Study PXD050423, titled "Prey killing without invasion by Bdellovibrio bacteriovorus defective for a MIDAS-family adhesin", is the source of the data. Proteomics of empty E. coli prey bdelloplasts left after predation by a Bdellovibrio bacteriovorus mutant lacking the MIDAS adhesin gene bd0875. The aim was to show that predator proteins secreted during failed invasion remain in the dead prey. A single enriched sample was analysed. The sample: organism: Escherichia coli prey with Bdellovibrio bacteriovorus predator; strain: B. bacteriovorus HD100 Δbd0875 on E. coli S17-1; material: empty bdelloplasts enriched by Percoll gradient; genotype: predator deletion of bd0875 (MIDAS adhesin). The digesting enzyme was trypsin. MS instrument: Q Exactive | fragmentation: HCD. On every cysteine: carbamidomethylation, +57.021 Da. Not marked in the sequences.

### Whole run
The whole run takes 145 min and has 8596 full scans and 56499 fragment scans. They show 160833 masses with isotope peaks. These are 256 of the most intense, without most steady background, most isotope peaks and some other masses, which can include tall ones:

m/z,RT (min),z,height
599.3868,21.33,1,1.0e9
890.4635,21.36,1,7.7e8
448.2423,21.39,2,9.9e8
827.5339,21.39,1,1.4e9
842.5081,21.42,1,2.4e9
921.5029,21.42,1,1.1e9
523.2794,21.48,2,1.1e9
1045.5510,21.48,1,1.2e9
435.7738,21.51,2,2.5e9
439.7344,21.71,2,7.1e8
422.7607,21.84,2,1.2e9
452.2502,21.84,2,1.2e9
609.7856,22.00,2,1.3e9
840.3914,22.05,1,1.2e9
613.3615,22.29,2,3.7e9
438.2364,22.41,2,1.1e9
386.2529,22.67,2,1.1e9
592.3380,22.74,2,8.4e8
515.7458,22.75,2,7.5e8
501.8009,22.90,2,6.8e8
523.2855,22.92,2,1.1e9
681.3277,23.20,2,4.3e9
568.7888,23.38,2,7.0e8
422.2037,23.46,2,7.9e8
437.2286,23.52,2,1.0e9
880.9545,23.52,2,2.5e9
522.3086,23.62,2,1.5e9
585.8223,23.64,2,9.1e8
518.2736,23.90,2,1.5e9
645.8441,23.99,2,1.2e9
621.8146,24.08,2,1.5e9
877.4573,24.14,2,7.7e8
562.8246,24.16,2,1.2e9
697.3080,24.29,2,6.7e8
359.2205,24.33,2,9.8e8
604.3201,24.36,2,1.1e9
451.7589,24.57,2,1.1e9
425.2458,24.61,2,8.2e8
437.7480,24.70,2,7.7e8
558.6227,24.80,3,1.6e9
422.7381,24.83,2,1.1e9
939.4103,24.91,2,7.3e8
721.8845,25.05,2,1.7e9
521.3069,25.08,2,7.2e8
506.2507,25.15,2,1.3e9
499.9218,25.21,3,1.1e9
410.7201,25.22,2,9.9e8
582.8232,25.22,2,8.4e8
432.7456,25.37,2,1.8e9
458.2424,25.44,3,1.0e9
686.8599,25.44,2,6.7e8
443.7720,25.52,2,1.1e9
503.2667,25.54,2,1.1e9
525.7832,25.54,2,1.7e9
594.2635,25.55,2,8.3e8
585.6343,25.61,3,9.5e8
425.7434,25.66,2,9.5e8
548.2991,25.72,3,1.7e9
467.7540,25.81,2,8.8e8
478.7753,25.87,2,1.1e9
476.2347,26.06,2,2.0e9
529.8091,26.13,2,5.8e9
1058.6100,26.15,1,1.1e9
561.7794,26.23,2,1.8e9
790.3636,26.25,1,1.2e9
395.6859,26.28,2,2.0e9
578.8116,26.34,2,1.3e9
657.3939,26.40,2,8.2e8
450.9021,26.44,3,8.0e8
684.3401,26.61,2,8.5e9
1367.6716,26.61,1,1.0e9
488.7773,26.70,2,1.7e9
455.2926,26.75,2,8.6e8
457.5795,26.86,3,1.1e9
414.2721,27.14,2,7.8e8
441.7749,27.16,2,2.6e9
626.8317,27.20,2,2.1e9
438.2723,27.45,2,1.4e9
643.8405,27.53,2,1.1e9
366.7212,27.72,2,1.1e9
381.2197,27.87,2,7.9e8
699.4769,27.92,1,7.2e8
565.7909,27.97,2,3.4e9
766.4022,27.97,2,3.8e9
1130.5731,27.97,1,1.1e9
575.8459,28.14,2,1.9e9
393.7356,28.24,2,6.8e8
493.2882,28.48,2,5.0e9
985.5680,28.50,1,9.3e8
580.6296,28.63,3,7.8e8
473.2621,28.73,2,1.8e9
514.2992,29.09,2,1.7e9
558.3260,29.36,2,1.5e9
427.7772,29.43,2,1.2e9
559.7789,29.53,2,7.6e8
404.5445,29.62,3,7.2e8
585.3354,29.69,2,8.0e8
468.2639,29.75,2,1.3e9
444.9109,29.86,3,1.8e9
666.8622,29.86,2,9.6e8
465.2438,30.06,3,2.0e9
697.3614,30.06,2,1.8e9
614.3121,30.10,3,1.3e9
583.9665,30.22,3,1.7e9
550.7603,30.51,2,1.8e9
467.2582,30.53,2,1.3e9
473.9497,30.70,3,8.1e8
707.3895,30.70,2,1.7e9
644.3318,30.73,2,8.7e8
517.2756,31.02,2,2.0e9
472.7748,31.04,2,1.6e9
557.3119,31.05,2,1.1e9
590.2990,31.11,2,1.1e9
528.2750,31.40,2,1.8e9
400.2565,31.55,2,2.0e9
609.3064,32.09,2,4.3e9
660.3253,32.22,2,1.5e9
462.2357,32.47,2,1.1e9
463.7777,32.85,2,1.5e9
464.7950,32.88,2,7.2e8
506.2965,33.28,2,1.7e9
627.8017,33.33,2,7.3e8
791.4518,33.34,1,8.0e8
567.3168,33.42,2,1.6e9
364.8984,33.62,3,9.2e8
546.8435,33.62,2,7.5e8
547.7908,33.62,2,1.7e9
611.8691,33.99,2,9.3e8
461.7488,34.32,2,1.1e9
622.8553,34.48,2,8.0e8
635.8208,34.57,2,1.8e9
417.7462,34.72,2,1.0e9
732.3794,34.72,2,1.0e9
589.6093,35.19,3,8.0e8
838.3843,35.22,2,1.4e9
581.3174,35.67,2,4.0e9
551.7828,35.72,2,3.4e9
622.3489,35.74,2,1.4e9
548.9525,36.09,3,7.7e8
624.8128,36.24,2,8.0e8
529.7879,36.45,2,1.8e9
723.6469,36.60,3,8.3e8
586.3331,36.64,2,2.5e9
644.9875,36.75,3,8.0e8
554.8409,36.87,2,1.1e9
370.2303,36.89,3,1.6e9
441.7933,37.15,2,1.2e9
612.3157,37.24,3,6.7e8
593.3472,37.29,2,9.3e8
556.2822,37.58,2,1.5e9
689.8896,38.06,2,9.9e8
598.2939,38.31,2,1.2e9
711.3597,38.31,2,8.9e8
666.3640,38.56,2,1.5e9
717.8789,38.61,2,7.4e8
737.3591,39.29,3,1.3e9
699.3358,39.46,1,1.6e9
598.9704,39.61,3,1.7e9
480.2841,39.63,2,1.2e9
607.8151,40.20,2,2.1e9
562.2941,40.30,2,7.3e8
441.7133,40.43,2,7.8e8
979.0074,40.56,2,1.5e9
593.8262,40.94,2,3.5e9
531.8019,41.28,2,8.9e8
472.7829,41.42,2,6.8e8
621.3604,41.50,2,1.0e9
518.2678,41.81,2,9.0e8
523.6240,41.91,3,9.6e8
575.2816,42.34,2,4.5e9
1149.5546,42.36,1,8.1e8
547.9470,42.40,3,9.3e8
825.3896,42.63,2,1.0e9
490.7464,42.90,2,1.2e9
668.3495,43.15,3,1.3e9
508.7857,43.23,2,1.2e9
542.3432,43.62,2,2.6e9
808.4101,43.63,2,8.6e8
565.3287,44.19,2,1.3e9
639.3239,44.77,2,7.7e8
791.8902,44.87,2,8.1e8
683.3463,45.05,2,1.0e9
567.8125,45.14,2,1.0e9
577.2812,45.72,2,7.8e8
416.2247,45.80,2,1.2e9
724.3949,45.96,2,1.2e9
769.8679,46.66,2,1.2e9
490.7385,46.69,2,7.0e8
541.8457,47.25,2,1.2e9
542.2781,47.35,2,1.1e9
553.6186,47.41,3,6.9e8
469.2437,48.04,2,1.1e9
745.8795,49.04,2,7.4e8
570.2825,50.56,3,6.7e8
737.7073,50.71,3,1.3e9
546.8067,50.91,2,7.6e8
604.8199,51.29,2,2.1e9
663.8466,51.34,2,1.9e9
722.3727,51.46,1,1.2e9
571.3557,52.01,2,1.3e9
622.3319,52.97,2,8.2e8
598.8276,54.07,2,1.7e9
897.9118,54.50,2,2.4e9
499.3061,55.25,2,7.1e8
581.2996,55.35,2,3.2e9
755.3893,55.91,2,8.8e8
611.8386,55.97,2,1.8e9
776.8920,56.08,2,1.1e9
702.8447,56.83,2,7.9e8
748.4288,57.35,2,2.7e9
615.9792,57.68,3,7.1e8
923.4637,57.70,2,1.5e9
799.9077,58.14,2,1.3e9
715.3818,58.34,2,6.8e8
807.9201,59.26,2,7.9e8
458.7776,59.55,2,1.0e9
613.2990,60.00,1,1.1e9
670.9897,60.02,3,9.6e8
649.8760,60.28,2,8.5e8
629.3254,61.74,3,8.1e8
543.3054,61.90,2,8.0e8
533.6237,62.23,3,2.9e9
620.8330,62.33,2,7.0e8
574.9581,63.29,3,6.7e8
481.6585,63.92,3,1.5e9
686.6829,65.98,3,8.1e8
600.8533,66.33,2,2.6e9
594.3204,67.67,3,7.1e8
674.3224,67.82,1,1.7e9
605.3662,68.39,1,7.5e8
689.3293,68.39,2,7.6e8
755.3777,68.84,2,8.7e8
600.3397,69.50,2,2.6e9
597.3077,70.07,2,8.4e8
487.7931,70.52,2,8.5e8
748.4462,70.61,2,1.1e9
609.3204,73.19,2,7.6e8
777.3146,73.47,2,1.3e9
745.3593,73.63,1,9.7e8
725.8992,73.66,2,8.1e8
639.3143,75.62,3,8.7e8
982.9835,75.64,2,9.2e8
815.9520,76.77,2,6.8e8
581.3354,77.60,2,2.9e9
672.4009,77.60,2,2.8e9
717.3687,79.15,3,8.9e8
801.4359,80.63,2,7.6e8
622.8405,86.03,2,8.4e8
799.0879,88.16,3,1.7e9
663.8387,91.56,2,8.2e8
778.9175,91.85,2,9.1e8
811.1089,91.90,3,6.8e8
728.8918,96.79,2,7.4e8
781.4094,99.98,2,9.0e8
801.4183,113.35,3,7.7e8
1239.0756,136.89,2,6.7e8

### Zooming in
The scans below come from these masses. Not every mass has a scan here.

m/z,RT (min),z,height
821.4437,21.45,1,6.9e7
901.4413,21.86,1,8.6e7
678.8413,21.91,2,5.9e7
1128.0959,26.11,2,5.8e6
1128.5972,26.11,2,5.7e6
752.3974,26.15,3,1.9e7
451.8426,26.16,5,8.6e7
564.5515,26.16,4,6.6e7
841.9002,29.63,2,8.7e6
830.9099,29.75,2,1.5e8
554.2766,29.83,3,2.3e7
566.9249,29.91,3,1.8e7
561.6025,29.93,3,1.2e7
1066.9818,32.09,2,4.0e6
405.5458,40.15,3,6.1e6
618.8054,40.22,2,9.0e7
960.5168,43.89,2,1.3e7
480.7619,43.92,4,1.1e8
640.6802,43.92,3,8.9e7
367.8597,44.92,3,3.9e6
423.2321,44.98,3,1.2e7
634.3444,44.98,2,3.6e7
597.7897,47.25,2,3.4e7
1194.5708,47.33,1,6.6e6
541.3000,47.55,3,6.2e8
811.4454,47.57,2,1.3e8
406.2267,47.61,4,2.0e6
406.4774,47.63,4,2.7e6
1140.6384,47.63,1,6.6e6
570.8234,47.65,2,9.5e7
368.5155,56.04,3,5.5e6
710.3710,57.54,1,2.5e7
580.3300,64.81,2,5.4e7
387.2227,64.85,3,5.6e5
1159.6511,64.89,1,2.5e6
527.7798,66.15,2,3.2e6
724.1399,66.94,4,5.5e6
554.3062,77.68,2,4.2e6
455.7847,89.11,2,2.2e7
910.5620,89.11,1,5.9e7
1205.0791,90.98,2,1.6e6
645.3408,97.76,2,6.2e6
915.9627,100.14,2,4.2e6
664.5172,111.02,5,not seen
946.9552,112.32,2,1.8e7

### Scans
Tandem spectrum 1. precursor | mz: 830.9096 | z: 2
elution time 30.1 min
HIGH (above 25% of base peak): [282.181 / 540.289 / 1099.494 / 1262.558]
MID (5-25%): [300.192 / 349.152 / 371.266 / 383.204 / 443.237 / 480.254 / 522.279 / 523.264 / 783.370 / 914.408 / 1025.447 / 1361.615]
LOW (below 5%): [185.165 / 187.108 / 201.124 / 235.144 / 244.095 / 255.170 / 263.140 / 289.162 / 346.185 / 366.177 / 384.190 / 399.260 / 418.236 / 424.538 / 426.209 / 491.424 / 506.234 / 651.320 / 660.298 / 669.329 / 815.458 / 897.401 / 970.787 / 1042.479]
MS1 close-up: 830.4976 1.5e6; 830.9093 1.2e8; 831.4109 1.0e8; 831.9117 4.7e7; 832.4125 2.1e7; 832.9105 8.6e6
Best match: VSLVYGQMNEPPGNR
How sure: near certain, 99%
Lower-ranked matches: -
Ion assignments: b2 187.108 | internal SL 201.124 | internal VY-CO 235.144 | internal VY 263.140 | b3-H2O 282.181 | y2 289.162 | b3 300.192 | y3 346.185 | internal YGQ 349.152 | internal PPGN 366.177 | a4 371.266 | b4 399.260 | y4-NH3 426.209 | y4 443.237 | y5-NH3 523.264 | y5 540.289 | y6-H2O 651.320 | y6 669.329 | y7 783.370 | y8-NH3 897.401 | y8 914.408 | y9-NH3 1025.447 | y9 1042.479 | y10 1099.494 | y11 1262.558 | y12 1361.615

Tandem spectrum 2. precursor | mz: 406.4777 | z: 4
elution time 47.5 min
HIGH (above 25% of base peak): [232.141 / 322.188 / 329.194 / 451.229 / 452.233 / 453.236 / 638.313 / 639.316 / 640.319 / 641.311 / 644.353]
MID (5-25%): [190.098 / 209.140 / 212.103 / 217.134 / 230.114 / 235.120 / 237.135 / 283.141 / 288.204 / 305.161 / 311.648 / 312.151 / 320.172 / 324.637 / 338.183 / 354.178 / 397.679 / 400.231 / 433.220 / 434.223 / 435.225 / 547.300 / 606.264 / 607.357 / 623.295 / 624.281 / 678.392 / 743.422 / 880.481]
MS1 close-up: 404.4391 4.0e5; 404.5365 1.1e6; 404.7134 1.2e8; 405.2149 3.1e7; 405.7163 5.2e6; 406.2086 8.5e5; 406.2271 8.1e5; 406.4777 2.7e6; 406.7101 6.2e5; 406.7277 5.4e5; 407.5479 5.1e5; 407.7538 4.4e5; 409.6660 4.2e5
Best match: AASAAGLSIHVPFAPGR selected as M+1
How sure: near certain, 99%
Lower-ranked matches: -
Ion assignments: b3-H2O 212.103 | b3 230.114 | y2 232.141 | b4-H2O 283.141 | internal SIH-H2O 320.172 | y3 329.194 | internal SIH 338.183 | b5-H2O 354.178 | y4 400.231 | y5 547.300 | y6 644.353 | y7 743.422 | y8 880.481

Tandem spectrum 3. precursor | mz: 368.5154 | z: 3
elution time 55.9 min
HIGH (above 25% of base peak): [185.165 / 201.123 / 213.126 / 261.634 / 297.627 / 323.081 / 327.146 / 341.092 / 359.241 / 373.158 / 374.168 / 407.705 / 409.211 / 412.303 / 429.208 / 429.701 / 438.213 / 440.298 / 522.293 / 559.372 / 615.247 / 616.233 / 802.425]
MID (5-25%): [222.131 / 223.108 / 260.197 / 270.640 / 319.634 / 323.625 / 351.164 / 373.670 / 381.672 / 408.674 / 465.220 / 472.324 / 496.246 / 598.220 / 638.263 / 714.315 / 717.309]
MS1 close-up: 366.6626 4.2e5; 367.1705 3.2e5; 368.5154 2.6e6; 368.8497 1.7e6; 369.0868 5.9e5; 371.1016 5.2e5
Best match: unknown

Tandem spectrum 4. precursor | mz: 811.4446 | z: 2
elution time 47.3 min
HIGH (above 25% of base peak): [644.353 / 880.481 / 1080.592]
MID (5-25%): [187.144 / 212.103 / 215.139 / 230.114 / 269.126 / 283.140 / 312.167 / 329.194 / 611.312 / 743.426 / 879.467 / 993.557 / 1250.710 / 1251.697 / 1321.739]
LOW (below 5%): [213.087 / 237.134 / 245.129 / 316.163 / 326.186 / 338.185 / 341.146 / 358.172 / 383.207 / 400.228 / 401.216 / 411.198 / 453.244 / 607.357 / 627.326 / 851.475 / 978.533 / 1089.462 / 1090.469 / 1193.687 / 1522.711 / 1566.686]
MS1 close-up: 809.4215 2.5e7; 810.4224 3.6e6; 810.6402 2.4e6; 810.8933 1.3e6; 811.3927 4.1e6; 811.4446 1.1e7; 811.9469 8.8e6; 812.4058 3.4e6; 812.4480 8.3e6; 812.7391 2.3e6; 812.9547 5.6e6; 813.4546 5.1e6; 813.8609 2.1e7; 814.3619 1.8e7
Best match: AASAAGLSIHVPFAPGR
How sure: near certain, 99%
Lower-ranked matches: -
Ion assignments: b3-H2O 212.103 | b3 230.114 | internal HV 237.134 | internal PF 245.129 | b4-H2O 283.140 | y3-NH3 312.167 | internal PFA 316.163 | y3 329.194 | internal SIH 338.185 | y4-NH3 383.207 | y4 400.228 | b6-H2O 411.198 | b8-H2O 611.312 | y6-NH3 627.326 | y6 644.353 | y7 743.426 | a10 851.475 | b10 879.467 | y8 880.481 | b11 978.533 | y9 993.557 | y10 1080.592 | y11 1193.687 | y12 1250.710 | y13 1321.739

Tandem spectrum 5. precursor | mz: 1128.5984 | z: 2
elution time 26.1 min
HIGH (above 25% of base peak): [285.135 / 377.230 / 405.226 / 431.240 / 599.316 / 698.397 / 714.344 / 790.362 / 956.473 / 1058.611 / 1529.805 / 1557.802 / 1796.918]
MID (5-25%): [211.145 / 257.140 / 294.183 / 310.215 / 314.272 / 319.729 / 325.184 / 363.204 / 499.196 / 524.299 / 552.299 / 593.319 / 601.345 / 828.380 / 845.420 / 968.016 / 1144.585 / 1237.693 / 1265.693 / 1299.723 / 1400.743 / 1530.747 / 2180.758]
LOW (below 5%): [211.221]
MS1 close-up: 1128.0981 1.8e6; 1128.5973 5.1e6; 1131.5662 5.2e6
Best match: VLRDDDNKPLVYEPGLHFK selected as M+1
How sure: near certain, 99%
Lower-ranked matches: -
Ion assignments: internal PL 211.145 | internal HF-CO 257.140 | internal HF 285.135 | y2 294.183 | internal PLV 310.215 | internal PGLH 405.226 | y3 431.240 | y10-NH3^2 593.319 | b5 599.316 | y5 601.345 | y6 698.397 | b6 714.344 | b7 828.380 | b8 956.473 | a11 1237.693 | b11 1265.693 | y11 1299.723 | a13 1529.805 | b13 1557.802

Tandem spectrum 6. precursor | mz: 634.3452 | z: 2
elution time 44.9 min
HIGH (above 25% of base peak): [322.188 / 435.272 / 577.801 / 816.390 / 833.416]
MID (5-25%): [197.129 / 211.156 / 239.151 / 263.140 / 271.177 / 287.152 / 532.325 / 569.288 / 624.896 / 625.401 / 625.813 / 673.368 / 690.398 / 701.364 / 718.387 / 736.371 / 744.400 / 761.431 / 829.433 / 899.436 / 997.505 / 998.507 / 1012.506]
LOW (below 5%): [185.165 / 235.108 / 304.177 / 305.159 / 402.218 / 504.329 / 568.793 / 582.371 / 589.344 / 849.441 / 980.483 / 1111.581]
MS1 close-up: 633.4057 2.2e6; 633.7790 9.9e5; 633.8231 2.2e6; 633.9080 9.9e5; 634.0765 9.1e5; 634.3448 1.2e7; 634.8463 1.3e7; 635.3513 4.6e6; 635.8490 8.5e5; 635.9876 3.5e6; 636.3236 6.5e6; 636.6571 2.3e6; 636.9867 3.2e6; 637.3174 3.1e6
Best match: RVYLGEDFRL
How sure: near certain, 99%
Lower-ranked matches: -
Ion assignments: b2-NH3 239.151 | internal VY 263.140 | y2-NH3 271.177 | internal FR 304.177 | b3-NH3 402.218 | y3 435.272 | a4 504.329 | b4 532.325 | b9^2 568.793 | b5 589.344 | b6-NH3 701.364 | b6 718.387 | y6 736.371 | b7-NH3 816.390 | b7 833.416 | y7 849.441 | b8 980.483 | y8 1012.506 | y9 1111.581

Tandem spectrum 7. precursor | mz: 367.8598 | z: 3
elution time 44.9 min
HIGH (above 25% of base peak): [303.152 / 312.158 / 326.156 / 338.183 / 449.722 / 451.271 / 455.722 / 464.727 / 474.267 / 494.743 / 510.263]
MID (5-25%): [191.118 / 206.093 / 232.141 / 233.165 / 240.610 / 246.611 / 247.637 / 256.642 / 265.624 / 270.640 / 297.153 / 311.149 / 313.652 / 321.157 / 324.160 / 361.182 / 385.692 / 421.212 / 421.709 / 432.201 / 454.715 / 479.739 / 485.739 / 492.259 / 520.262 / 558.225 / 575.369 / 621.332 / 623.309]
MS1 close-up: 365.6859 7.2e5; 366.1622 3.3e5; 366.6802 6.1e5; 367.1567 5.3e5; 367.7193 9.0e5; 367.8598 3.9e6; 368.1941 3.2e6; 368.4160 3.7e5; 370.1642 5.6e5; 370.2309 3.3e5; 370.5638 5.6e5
Best match: LSALVEIYR with a calcium ion in place of two protons (+37.947 Da) (unlocalised)
How sure: long shot, 30%
Lower-ranked matches: -
Ion assignments: y2-NH3 321.157 | y2 338.183 | y3 451.271 | y8-H2O^2 485.739 | y8^2 494.743

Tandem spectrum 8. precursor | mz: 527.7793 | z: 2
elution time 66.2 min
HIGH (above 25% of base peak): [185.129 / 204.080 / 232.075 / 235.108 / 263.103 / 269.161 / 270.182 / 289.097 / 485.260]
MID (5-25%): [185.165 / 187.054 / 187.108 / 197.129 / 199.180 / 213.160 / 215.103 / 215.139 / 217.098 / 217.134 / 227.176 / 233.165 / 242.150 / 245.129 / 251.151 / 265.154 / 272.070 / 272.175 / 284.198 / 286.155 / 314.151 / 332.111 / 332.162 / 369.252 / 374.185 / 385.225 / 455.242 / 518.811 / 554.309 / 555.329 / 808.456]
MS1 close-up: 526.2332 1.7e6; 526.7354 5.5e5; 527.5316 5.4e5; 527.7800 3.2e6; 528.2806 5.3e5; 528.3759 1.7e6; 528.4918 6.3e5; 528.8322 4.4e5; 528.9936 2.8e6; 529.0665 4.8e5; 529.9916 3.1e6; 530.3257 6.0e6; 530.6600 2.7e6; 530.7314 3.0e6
Best match: CAGLVVWLH
How sure: near certain, 98%
Lower-ranked matches: -
Ion assignments: a2 204.080 | b2 232.075 | internal AGL 242.150 | y2-H2O 251.151 | y2 269.161 | internal GLV 270.182 | b3 289.097 | internal GLVV 369.252 | internal VVW 385.225 | y3 455.242 | y4 554.309

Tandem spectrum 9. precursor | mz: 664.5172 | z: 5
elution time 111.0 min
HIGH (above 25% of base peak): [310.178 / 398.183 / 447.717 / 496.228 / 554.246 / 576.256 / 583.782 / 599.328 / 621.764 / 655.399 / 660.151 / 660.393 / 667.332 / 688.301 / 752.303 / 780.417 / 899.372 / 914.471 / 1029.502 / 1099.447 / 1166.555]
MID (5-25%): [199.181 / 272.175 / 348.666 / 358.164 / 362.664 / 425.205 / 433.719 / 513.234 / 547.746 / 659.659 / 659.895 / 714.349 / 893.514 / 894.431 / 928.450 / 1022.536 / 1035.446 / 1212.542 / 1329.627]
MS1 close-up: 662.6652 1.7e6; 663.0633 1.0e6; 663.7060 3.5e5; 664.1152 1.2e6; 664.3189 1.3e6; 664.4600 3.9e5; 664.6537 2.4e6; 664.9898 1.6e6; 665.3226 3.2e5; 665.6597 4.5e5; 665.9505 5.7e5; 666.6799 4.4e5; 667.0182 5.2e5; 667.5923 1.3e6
Best match: RDSHPMAVMCGITGALAAFYHDSLDVNNPR selected as M+3
How sure: very likely, 90%
Lower-ranked matches: -
Ion assignments: y2 272.175 | b6^2 362.664 | b7^2 398.183 | b8^2 447.717 | b4 496.228 | b9^2 513.234 | b5-NH3 576.256 | y10^2 583.782 | y5 599.328 | b11^2 621.764 | y6 714.349 | b8 894.431 | y8 914.471 | y9 1029.502 | y10 1166.555 | y11 1329.627

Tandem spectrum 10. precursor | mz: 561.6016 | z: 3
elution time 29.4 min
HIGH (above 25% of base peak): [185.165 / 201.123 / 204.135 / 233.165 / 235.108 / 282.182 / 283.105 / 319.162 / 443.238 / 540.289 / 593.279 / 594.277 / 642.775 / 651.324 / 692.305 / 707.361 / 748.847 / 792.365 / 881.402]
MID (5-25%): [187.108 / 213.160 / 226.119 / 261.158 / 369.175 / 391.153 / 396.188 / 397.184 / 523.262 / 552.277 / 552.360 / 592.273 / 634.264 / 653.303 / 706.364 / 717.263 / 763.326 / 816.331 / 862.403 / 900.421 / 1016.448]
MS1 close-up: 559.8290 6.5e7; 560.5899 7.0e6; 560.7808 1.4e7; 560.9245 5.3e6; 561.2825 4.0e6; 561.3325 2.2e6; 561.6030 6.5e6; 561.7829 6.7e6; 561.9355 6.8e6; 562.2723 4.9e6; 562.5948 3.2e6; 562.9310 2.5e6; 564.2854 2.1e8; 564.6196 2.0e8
Best match: VSLVYGQMNEPPGNR with a sodium ion in place of a proton (+21.982 Da); the site is not settled
How sure: toss-up, 40%
Lower-ranked matches: -
Ion assignments: b2 187.108 | b3-H2O 282.182 | y4 443.238 | y5-NH3 523.262 | y5 540.289 | y11-NH3^2 634.264 | y11^2 642.775 | y12^2 692.305 | y13^2 748.847 | y14^2 792.365

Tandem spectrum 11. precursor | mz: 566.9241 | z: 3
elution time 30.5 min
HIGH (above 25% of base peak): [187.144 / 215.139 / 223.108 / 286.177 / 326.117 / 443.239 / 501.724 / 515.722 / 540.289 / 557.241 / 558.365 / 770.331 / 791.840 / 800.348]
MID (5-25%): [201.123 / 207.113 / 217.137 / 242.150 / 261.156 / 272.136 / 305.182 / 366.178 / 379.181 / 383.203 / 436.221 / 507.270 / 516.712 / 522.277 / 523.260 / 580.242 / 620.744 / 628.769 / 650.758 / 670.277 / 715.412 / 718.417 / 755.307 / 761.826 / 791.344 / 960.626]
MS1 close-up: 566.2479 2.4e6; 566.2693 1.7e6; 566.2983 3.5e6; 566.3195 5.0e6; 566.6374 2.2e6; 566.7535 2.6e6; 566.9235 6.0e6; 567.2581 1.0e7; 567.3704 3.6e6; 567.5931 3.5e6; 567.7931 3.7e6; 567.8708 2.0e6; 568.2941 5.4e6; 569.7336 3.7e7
Best match: VSLVYGQMNEPPGNR with a calcium ion in place of two protons (+37.947 Da) (unlocalised)
How sure: toss-up, 40%
Lower-ranked matches: -
Ion assignments: y2-NH3 272.136 | internal PPGN 366.178 | y4 443.239 | y5-NH3 523.260 | y5 540.289 | y11^2 650.758 | y14-H2O^2 791.344 | y14-NH3^2 791.840 | y14^2 800.348

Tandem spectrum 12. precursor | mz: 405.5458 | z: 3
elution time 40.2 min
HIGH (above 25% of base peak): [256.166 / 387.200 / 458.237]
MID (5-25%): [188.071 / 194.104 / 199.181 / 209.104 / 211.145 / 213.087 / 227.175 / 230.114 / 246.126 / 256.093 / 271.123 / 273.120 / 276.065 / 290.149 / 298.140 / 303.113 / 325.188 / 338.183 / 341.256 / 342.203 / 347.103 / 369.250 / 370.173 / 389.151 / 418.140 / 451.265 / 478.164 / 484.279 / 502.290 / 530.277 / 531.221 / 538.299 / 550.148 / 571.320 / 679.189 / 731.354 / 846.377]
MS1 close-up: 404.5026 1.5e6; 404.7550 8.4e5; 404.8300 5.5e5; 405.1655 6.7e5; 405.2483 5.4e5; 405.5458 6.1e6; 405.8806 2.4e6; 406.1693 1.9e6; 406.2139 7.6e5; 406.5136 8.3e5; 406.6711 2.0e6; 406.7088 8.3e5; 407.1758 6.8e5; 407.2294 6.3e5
Best match: AALIDCLAPDR
How sure: near certain, 99%
Lower-ranked matches: -
Ion assignments: y3^2 194.104 | internal LI-CO 199.181 | internal PD 213.087 | internal LI 227.175 | b3 256.166 | y2-NH3 273.120 | internal DC 276.065 | y2 290.149 | a4 341.256 | internal LID 342.203 | b4 369.250 | y3-NH3 370.173 | y3 387.200 | internal IDC 389.151 | y4 458.237 | b5 484.279 | y5 571.320 | y6 731.354 | y7 846.377

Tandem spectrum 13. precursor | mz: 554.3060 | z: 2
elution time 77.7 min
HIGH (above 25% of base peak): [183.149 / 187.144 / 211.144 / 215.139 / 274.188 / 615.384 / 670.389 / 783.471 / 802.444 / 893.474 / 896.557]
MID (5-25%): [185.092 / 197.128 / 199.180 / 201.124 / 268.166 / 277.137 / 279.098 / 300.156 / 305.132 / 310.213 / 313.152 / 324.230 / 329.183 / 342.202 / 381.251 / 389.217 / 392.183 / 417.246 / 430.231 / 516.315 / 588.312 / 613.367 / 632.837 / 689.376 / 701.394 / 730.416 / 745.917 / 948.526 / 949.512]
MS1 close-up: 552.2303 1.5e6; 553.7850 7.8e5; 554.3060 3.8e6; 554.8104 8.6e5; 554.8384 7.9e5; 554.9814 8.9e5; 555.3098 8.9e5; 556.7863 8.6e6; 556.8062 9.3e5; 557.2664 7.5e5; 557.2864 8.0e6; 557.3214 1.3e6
Best match: TLYDLLDVR
How sure: near certain, 99%
Lower-ranked matches: -
Ion assignments: a2 187.144 | b2-H2O 197.128 | b2 215.139 | y2 274.188 | internal YD 279.098 | internal DLL 342.202 | y3 389.217 | internal LYD 392.183 | y5 615.384 | b6-H2O 701.394 | y6 730.416 | y7 893.474

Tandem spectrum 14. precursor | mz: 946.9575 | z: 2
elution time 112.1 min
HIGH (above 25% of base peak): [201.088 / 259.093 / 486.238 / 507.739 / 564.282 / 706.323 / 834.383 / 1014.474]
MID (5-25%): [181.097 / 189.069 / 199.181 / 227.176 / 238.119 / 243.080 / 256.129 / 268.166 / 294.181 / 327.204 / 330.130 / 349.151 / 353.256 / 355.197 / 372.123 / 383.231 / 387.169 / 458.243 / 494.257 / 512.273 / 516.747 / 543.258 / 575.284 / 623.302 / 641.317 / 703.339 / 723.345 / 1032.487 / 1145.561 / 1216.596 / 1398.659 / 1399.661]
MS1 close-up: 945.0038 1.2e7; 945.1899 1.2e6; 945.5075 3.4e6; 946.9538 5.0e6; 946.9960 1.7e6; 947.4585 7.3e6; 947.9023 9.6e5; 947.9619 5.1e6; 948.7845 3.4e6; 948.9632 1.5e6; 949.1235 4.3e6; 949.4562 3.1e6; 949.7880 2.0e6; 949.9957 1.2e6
Best match: MPSAVGYQPTLAEEMGVL
How sure: very likely, 90%
Lower-ranked matches: -
Ion assignments: internal PSA-H2O 238.119 | internal PSA 256.129 | internal AEE 330.130 | internal GYQ 349.151 | internal PSAV 355.197 | internal PTLA 383.231 | b4 387.169 | a5 458.243 | b5 486.238 | internal PTLAE 512.273 | b6 543.258 | internal PSAVGY 575.284 | internal PTLAEE 641.317 | b7 706.323 | b8 834.383 | b10-H2O 1014.474 | b10 1032.487 | b11 1145.561 | b12 1216.596

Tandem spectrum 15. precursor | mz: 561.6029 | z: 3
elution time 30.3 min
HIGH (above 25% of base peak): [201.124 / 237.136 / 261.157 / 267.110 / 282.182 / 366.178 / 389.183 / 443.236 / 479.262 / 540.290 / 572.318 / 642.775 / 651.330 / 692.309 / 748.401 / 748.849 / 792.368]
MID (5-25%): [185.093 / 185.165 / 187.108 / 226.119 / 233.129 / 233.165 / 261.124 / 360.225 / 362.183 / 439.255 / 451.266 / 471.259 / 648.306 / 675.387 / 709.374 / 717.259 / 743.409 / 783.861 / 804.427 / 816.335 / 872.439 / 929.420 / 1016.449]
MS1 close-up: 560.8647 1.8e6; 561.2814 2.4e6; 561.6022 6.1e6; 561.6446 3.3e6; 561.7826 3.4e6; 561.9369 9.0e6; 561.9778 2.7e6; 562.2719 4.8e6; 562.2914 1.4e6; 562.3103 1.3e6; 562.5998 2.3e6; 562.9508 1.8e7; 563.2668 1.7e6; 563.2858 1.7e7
Best match: VSLVYGQMNEPPGNR with a sodium ion in place of a proton (+21.982 Da) (unlocalised)
How sure: toss-up, 40%
Lower-ranked matches: -
Ion assignments: b2 187.108 | b3-H2O 282.182 | internal PPGN 366.178 | y4 443.236 | y5 540.290 | y11^2 642.775 | y12^2 692.309 | y13^2 748.849 | y14-NH3^2 783.861 | y14^2 792.368

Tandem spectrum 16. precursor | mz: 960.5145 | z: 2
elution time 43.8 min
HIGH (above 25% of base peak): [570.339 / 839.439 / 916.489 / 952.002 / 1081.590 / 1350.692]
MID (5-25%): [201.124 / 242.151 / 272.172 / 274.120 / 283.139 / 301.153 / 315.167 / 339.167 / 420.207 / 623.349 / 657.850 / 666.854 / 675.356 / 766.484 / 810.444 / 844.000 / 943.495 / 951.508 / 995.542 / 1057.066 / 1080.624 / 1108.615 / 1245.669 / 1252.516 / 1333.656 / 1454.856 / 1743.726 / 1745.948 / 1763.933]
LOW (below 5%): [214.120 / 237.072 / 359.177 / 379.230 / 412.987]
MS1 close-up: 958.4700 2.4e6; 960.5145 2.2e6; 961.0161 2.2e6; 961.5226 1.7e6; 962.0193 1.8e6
Best match: GGVSLRPGDGVIHSWLNR
How sure: very likely, 90%
Lower-ranked matches: -
Ion assignments: internal SL 201.124 | b3 214.120 | internal SW 274.120 | b4-H2O 283.139 | b4 301.153 | b6 570.339 | b13^2 623.349 | b14-H2O^2 657.850 | b14^2 666.854 | y5 675.356 | y14^2 810.444 | b9 839.439 | p-H2O^2 951.508 | p-NH3^2 952.002 | b11 995.542 | a12 1080.624 | y9 1081.590 | b12 1108.615 | b13 1245.669 | y12-NH3 1333.656 | y12 1350.692

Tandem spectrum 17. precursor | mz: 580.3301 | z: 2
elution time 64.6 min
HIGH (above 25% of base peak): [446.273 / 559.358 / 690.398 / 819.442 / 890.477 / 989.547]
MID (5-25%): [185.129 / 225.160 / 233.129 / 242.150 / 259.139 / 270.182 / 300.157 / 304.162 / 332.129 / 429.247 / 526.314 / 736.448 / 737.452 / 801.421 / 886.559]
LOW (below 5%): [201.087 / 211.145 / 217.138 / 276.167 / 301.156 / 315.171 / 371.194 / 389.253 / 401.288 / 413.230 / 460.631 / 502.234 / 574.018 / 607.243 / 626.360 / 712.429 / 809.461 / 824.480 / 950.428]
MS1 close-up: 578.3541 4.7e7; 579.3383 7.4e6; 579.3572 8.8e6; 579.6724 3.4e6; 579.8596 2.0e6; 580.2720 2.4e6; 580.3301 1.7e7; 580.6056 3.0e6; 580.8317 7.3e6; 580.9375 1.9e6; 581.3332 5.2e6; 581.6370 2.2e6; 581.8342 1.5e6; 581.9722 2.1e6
Best match: AVVAEMLGLTR
How sure: near certain, 99%
Lower-ranked matches: -
Ion assignments: internal AE 201.087 | y2-NH3 259.139 | b3 270.182 | y2 276.167 | internal VAE 300.157 | internal AEM 332.129 | y3 389.253 | y4-NH3 429.247 | y4 446.273 | y5 559.358 | y6 690.398 | y7 819.442 | y8 890.477 | y9 989.547

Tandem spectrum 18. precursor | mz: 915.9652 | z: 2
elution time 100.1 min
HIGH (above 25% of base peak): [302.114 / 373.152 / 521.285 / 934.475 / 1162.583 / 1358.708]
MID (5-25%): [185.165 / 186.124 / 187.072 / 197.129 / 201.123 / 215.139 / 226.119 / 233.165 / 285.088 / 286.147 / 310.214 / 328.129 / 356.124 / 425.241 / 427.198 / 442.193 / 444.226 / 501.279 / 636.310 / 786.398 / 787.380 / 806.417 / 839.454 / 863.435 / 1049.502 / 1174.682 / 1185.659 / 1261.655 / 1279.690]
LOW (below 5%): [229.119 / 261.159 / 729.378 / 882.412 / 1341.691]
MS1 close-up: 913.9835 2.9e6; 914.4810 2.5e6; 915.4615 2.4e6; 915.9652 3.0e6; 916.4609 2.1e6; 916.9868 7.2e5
Best match: WDAVPVLDAGGLDAFQR selected as M+1
How sure: near certain, 99%
Lower-ranked matches: -
Ion assignments: internal DA 187.072 | internal VP 197.129 | internal LD-CO 201.123 | internal LD 229.119 | b2 302.114 | internal PVL 310.214 | b3 373.152 | internal PVLD 425.241 | y4 521.285 | y5 636.310 | y7 806.417 | y8 863.435 | y9 934.475 | y10 1049.502 | y11 1162.583 | y12 1261.655 | y13-NH3 1341.691 | y13 1358.708

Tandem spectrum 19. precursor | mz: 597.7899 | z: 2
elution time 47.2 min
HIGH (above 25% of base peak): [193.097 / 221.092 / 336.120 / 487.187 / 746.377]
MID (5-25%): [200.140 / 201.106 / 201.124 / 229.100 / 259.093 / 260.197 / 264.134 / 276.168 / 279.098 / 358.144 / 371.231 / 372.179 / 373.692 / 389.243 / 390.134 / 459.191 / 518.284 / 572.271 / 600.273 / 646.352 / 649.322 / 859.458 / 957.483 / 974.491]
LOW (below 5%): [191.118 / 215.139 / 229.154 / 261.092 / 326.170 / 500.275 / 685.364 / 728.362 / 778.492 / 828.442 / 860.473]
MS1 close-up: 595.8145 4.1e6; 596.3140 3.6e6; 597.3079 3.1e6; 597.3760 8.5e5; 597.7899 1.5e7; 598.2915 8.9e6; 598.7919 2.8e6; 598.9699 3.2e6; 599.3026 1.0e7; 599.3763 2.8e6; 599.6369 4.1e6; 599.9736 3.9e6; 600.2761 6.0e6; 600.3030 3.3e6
Best match: GYDLPMEELK
How sure: near certain, 99%
Lower-ranked matches: -
Ion assignments: a2 193.097 | internal PM-CO 201.106 | b2 221.092 | internal PM 229.100 | internal EE 259.093 | y2 260.197 | internal ME 261.092 | internal YD 279.098 | internal DLP 326.170 | b3 336.120 | internal PME 358.144 | y3-H2O 371.231 | internal EEL 372.179 | y6^2 373.692 | y3 389.243 | internal MEE 390.134 | internal PMEE 487.187 | y4-H2O 500.275 | y4 518.284 | internal PMEEL 600.273 | y5 649.322 | y6-H2O 728.362 | y6 746.377 | y7 859.458 | y8 974.491

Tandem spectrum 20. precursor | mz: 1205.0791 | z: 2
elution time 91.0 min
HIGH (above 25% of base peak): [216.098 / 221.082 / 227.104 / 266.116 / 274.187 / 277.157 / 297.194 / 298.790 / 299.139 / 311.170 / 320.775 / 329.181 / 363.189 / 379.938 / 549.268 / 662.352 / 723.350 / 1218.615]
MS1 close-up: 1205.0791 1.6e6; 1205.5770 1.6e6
Best match: NTLYTMGPSPEPNMTILWSEK
How sure: very likely, 90%
Lower-ranked matches: -
Ion assignments: b2 216.098 | internal PE 227.104 | internal LY 277.157 | b3-H2O 311.170 | b3 329.181 | y3 363.189 | y4 549.268 | y5 662.352 | y10 1218.615

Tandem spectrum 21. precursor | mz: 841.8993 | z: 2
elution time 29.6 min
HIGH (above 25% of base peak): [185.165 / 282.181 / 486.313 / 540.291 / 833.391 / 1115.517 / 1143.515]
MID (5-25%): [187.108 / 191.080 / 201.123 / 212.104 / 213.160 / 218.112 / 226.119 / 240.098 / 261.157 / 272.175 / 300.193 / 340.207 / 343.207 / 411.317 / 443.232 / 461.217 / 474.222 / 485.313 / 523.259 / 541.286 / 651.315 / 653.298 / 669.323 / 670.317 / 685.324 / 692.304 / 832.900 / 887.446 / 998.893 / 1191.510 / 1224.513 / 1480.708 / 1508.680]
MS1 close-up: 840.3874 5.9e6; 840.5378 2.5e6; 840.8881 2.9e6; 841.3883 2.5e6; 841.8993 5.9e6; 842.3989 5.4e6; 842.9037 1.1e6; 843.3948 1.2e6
Best match: VSLVYGQMNEPPGNR, carrying a sodium ion in place of a proton (+21.982 Da) at an undetermined site
How sure: long shot, 35%
Lower-ranked matches: -
Ion assignments: b2 187.108 | b3-H2O 282.181 | b3 300.193 | y4 443.232 | y5-NH3 523.259 | y5 540.291 | y12^2 692.304 | p-H2O^2 832.900 | p-NH3^2 833.391 | a10 1115.517 | b10 1143.515 | b14 1508.680

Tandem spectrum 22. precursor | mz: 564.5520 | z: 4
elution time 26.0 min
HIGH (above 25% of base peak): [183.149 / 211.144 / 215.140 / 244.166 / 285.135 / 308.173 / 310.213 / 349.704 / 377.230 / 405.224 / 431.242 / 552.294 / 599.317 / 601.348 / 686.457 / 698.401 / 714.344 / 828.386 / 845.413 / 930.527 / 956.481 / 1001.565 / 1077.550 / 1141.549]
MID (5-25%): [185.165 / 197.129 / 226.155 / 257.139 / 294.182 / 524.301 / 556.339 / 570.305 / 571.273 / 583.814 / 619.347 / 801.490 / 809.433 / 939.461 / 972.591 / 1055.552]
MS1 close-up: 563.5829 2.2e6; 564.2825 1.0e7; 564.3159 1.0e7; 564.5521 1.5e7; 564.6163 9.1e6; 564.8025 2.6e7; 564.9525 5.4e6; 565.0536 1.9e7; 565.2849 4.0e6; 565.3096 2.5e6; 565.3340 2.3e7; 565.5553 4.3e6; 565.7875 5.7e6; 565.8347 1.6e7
Best match: VLRDDDNKPLVYEPGLHFK
How sure: near certain, 99%
Lower-ranked matches: -
Ion assignments: a2 185.165 | y2 294.182 | internal GLH 308.173 | internal PLV 310.213 | y6^2 349.704 | y7-H2O^2 405.224 | y3 431.242 | internal PGLHF 552.294 | b10^2 583.814 | b5 599.317 | y5 601.348 | y6 698.401 | b6 714.344 | y7-H2O 809.433 | b7 828.386 | b8-NH3 939.461 | b8 956.481

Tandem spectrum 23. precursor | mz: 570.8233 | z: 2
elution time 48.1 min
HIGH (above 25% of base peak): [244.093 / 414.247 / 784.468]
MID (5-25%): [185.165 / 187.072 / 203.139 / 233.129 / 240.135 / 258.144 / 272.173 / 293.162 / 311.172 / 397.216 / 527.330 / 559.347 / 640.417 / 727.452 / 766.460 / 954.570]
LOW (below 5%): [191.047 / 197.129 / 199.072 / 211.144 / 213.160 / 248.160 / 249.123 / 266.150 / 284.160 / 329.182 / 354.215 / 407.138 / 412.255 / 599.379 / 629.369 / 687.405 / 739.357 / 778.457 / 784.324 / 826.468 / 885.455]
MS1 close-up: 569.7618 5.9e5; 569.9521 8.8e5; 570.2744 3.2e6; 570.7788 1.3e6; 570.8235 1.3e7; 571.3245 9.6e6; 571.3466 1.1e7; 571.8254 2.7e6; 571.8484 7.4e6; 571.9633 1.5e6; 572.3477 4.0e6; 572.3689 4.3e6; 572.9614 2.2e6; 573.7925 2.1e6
Best match: ADGIGSLLPAAR
How sure: near certain, 99%
Lower-ranked matches: -
Ion assignments: b2 187.072 | internal LP 211.144 | internal PAA 240.135 | b3 244.093 | internal IGS 258.144 | y4-NH3 397.216 | y4 414.247 | y5 527.330 | y6 640.417 | y7 727.452 | y8-H2O 766.460 | y8 784.468 | y10 954.570

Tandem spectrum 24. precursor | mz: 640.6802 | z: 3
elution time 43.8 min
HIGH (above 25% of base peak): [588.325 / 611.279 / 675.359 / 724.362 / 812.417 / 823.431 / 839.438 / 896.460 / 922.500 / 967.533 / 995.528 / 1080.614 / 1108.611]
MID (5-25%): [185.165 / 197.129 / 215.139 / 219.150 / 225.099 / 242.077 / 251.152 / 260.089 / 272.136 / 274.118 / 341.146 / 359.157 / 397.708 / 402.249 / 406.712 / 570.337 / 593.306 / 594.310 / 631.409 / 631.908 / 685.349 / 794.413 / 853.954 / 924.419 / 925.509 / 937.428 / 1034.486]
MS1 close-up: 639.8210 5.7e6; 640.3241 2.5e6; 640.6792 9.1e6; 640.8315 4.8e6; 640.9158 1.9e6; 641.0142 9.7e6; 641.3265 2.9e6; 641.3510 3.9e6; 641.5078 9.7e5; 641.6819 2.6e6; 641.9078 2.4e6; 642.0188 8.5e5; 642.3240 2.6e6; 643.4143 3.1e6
Same neutral mass as scan 16, at another charge and at about the same time. Shared peaks include scan 16's b6, b9, b11, b12 and y5.
Best match: GGVSLRPGDGVIHSWLNR
How sure: near certain, 99%
Lower-ranked matches: -
Ion assignments: internal HS 225.099 | internal IH 251.152 | y2-NH3 272.136 | internal SW 274.118 | y6-H2O^2 397.708 | y3 402.249 | y6^2 406.712 | b6 570.337 | y4 588.325 | y5 675.359 | y6-H2O 794.413 | y6 812.417 | b9 839.438 | y15^2 853.954 | b10 896.460 | y7 925.509 | a11 967.533 | b11 995.528 | a12 1080.614 | b12 1108.611

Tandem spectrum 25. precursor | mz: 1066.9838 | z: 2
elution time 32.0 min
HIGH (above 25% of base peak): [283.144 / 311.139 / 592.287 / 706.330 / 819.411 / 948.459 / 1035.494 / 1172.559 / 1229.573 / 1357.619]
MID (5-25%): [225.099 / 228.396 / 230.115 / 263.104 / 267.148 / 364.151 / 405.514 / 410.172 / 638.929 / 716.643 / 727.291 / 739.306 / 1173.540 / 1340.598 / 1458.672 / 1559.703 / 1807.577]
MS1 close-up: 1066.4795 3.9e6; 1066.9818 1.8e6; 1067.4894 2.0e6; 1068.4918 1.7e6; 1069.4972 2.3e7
Best match: ATMAGELTM[Oxidation]IHGVPAGCDER selected as M+1
How sure: long shot, 25%
Lower-ranked matches: -
Ion assignments: b10 1035.494 | b11 1172.559 | b12 1229.573 | y12-NH3 1340.598 | y12 1357.619 | y13 1458.672

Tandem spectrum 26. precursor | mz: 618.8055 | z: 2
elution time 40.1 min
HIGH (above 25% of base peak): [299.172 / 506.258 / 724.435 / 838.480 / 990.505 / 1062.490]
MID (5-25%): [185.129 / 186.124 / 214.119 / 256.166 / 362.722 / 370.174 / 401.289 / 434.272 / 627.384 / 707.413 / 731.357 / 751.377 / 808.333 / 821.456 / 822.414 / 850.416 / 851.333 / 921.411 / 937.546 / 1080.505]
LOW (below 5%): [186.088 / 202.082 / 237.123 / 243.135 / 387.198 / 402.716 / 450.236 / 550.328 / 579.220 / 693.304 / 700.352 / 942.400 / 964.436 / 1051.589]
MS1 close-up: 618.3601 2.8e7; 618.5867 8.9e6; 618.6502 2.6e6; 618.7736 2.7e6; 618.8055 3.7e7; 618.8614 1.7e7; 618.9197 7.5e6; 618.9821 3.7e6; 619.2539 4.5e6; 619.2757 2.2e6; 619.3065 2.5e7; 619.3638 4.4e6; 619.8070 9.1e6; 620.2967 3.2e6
Best match: AALIDCLAPDR with a sodium ion in place of a proton (+21.982 Da); the site is not settled
How sure: toss-up, 40%
Lower-ranked matches: -
Ion assignments: b3 256.166 | y3-NH3 370.174 | y3 387.198 | b5 506.258 | y6 731.357 | a8 822.414 | b8 850.416 | y7-NH3 851.333 | b10 1062.490

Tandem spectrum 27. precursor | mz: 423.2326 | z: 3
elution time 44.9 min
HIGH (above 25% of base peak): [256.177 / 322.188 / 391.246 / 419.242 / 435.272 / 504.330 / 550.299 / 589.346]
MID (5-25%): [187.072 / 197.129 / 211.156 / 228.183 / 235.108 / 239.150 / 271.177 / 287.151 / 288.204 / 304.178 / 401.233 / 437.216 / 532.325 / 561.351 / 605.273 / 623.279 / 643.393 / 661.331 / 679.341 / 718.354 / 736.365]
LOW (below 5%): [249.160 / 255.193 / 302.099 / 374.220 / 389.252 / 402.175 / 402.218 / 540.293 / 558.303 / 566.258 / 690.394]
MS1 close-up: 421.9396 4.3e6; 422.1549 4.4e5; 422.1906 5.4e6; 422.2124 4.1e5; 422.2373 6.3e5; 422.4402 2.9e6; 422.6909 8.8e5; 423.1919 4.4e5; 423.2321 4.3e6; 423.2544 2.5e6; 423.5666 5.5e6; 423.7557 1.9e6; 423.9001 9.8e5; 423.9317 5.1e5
The same neutral mass as scan 6, at another charge and at about the same time. Shared peaks include that scan's b4, b5, y3 and y6.
Best match: RVYLGEDFRL
How sure: near certain, 99%
Lower-ranked matches: -
Ion assignments: internal GE 187.072 | a2 228.183 | b2-NH3 239.150 | b2 256.177 | y2-NH3 271.177 | y2 288.204 | internal GED 302.099 | internal FR 304.178 | a3 391.246 | b3-H2O 401.233 | b3-NH3 402.218 | b3 419.242 | y3 435.272 | a4 504.330 | b4 532.325 | y4 550.299 | a5 561.351 | b5 589.346 | y5-H2O 661.331 | y5 679.341 | y6-H2O 718.354 | y6 736.365

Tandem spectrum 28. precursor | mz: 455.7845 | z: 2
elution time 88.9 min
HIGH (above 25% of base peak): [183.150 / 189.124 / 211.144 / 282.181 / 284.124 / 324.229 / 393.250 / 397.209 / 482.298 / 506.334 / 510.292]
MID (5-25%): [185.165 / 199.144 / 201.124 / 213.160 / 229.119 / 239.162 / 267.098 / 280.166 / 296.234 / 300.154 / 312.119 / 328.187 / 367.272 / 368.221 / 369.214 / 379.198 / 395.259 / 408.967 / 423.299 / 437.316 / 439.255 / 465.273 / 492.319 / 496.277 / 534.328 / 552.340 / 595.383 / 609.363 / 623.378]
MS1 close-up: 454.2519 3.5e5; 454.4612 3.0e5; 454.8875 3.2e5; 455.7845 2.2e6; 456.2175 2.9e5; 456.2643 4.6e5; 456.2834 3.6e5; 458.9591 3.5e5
Best match: LDAPLIVVA
How sure: near certain, 99%
Lower-ranked matches: -
Ion assignments: y2 189.124 | a2 201.124 | b2 229.119 | internal APL 282.181 | internal DAP 284.124 | b3 300.154 | internal PLI 324.229 | a4 369.214 | b4-H2O 379.198 | b4 397.209 | internal PLIV 423.299 | a5 482.298 | b5 510.292 | a6 595.383 | b6 623.378

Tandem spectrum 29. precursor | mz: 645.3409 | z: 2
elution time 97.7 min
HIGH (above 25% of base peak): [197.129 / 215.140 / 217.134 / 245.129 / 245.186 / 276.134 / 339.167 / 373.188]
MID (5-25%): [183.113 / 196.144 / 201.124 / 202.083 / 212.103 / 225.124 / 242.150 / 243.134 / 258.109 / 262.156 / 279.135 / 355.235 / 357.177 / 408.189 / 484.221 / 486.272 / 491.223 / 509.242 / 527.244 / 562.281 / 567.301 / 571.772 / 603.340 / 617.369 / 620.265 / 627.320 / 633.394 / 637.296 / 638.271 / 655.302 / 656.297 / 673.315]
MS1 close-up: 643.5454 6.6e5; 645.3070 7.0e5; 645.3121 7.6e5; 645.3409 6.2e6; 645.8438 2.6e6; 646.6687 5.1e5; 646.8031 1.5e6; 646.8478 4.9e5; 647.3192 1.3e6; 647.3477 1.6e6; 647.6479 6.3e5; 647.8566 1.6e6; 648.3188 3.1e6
Best match: ELNSTQPFQLL
How sure: likely, 75%
Lower-ranked matches: -
Ion assignments: a2 215.140 | b2-H2O 225.124 | b2 243.134 | y2 245.186 | b3-H2O 339.167 | y3-H2O 355.235 | b3 357.177 | internal QPF 373.188 | internal PFQL 486.272 | b5-H2O 527.244 | y5 617.369 | b6-H2O 655.302 | b6 673.315

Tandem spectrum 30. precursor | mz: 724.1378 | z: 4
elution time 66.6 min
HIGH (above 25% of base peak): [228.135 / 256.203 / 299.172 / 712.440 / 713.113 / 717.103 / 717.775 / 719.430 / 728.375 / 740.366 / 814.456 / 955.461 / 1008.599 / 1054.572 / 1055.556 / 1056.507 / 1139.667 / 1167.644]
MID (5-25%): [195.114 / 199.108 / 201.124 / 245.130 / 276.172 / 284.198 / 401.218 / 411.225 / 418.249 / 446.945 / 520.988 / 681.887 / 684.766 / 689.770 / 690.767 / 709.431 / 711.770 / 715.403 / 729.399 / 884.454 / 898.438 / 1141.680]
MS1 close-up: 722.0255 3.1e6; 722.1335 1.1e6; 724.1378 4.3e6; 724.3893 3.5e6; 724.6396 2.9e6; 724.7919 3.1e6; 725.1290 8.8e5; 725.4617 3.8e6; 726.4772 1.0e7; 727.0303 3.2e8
Best match: INAFKPTADRPFVLGLPTGGTPMTTYK
How sure: very likely, 90%
Lower-ranked matches: -
Ion assignments: b2 228.135 | internal LGL 284.198 | b3 299.172 | y3 411.225 | b13^2 729.399 | y6 740.366 | b15^2 814.456 | y8 898.438 | y9 955.461 | y10 1056.507

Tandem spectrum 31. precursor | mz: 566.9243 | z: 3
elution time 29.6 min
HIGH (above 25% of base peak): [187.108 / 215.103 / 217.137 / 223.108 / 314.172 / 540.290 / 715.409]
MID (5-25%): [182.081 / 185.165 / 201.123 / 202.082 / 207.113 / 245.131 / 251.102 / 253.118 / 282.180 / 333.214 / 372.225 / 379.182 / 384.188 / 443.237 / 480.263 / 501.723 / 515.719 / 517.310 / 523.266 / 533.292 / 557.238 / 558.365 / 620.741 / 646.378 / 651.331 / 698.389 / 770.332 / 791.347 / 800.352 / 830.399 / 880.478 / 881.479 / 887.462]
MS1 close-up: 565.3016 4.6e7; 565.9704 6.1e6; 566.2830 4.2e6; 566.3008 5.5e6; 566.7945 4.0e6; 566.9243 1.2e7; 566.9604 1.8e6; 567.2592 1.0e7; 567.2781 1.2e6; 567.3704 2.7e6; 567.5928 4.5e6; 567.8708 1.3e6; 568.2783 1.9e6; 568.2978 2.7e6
Best match: VSLVYGQMNEPPGNR plus a calcium ion in place of two protons (+37.947 Da), site not determined
How sure: toss-up, 40%
Lower-ranked matches: -
Ion assignments: b2 187.108 | b3-H2O 282.180 | y4 443.237 | y5-NH3 523.266 | y5 540.290 | y14-H2O^2 791.347 | y14^2 800.352

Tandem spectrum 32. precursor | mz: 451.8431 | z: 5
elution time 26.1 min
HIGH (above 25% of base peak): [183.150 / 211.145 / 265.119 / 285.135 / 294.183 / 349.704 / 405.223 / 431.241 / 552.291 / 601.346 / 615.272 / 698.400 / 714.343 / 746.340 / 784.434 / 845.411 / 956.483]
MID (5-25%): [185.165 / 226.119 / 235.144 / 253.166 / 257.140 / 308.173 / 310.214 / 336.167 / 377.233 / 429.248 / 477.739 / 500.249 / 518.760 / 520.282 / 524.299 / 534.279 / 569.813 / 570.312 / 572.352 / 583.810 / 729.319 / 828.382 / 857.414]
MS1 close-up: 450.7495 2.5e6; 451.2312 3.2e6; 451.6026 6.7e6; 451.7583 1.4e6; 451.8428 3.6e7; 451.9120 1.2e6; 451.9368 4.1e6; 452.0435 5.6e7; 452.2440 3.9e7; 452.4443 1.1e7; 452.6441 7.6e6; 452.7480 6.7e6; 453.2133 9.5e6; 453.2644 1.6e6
Same neutral mass as scan 22, in a different charge state and at about the same time. Shared peaks include scan 22's b7, b8, b10^2, y2, y3, y5, y6 and y6^2.
Best match: VLRDDDNKPLVYEPGLHFK
How sure: very likely, 90%
Lower-ranked matches: -
Ion assignments: internal PL-CO 183.150 | a2 185.165 | internal PL 211.145 | internal HF-CO 257.140 | internal HF 285.135 | y2 294.183 | internal GLH 308.173 | internal PLV 310.214 | y6^2 349.704 | y7-H2O^2 405.223 | y3 431.241 | internal LRDD 500.249 | b9-NH3^2 518.760 | b14^3 552.291 | b10^2 583.810 | y5 601.346 | y6 698.400 | b6 714.343 | b7 828.382 | b8 956.483

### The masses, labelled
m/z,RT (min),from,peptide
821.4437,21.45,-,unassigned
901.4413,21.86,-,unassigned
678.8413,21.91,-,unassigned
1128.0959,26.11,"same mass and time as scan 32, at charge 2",VLRDDDNKPLVYEPGLHFK
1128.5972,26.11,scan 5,VLRDDDNKPLVYEPGLHFK selected as M+1
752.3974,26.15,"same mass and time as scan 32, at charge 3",VLRDDDNKPLVYEPGLHFK
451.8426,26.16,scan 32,VLRDDDNKPLVYEPGLHFK
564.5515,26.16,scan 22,VLRDDDNKPLVYEPGLHFK
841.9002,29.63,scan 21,"VSLVYGQMNEPPGNR and a sodium ion in place of a proton (+21.982 Da), position not fixed by the fragments (only a guess)"
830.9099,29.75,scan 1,VSLVYGQMNEPPGNR
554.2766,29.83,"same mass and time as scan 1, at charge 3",VSLVYGQMNEPPGNR
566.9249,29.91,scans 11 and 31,VSLVYGQMNEPPGNR with a calcium ion in place of two protons (+37.947 Da) (unlocalised) (only a guess)
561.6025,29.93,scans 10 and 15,VSLVYGQMNEPPGNR + a sodium ion in place of a proton (+21.982 Da) (site open) (only a guess)
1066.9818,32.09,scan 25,ATMAGELTM[Oxidation]IHGVPAGCDER selected as M+1 (only a guess)
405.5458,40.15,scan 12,AALIDCLAPDR
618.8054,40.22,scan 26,AALIDCLAPDR with a sodium ion in place of a proton (+21.982 Da) (unlocalised) (only a guess)
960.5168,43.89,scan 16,GGVSLRPGDGVIHSWLNR
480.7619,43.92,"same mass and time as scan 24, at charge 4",GGVSLRPGDGVIHSWLNR
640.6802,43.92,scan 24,GGVSLRPGDGVIHSWLNR
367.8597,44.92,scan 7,"LSALVEIYR plus a calcium ion in place of two protons (+37.947 Da), site not determined (only a guess)"
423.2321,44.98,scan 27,RVYLGEDFRL
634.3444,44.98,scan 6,RVYLGEDFRL
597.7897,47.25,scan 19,GYDLPMEELK
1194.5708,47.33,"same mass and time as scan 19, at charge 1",GYDLPMEELK
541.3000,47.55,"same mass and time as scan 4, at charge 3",AASAAGLSIHVPFAPGR
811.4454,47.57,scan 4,AASAAGLSIHVPFAPGR
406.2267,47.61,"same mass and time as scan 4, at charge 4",AASAAGLSIHVPFAPGR
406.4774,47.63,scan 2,AASAAGLSIHVPFAPGR selected as M+1
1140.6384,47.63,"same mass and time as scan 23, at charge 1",ADGIGSLLPAAR
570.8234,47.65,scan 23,ADGIGSLLPAAR
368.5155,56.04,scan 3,unassigned
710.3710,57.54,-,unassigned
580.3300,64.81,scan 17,AVVAEMLGLTR
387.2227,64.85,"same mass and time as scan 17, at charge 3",AVVAEMLGLTR
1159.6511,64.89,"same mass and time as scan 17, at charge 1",AVVAEMLGLTR
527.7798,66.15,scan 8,CAGLVVWLH
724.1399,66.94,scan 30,INAFKPTADRPFVLGLPTGGTPMTTYK
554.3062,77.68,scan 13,TLYDLLDVR
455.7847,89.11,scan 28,LDAPLIVVA
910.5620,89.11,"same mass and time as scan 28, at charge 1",LDAPLIVVA
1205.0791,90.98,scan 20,NTLYTMGPSPEPNMTILWSEK
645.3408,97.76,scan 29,ELNSTQPFQLL (uncertain)
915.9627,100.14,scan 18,WDAVPVLDAGGLDAFQR selected as M+1
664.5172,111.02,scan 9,RDSHPMAVMCGITGALAAFYHDSLDVNNPR selected as M+3
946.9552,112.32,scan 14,MPSAVGYQPTLAEEMGVL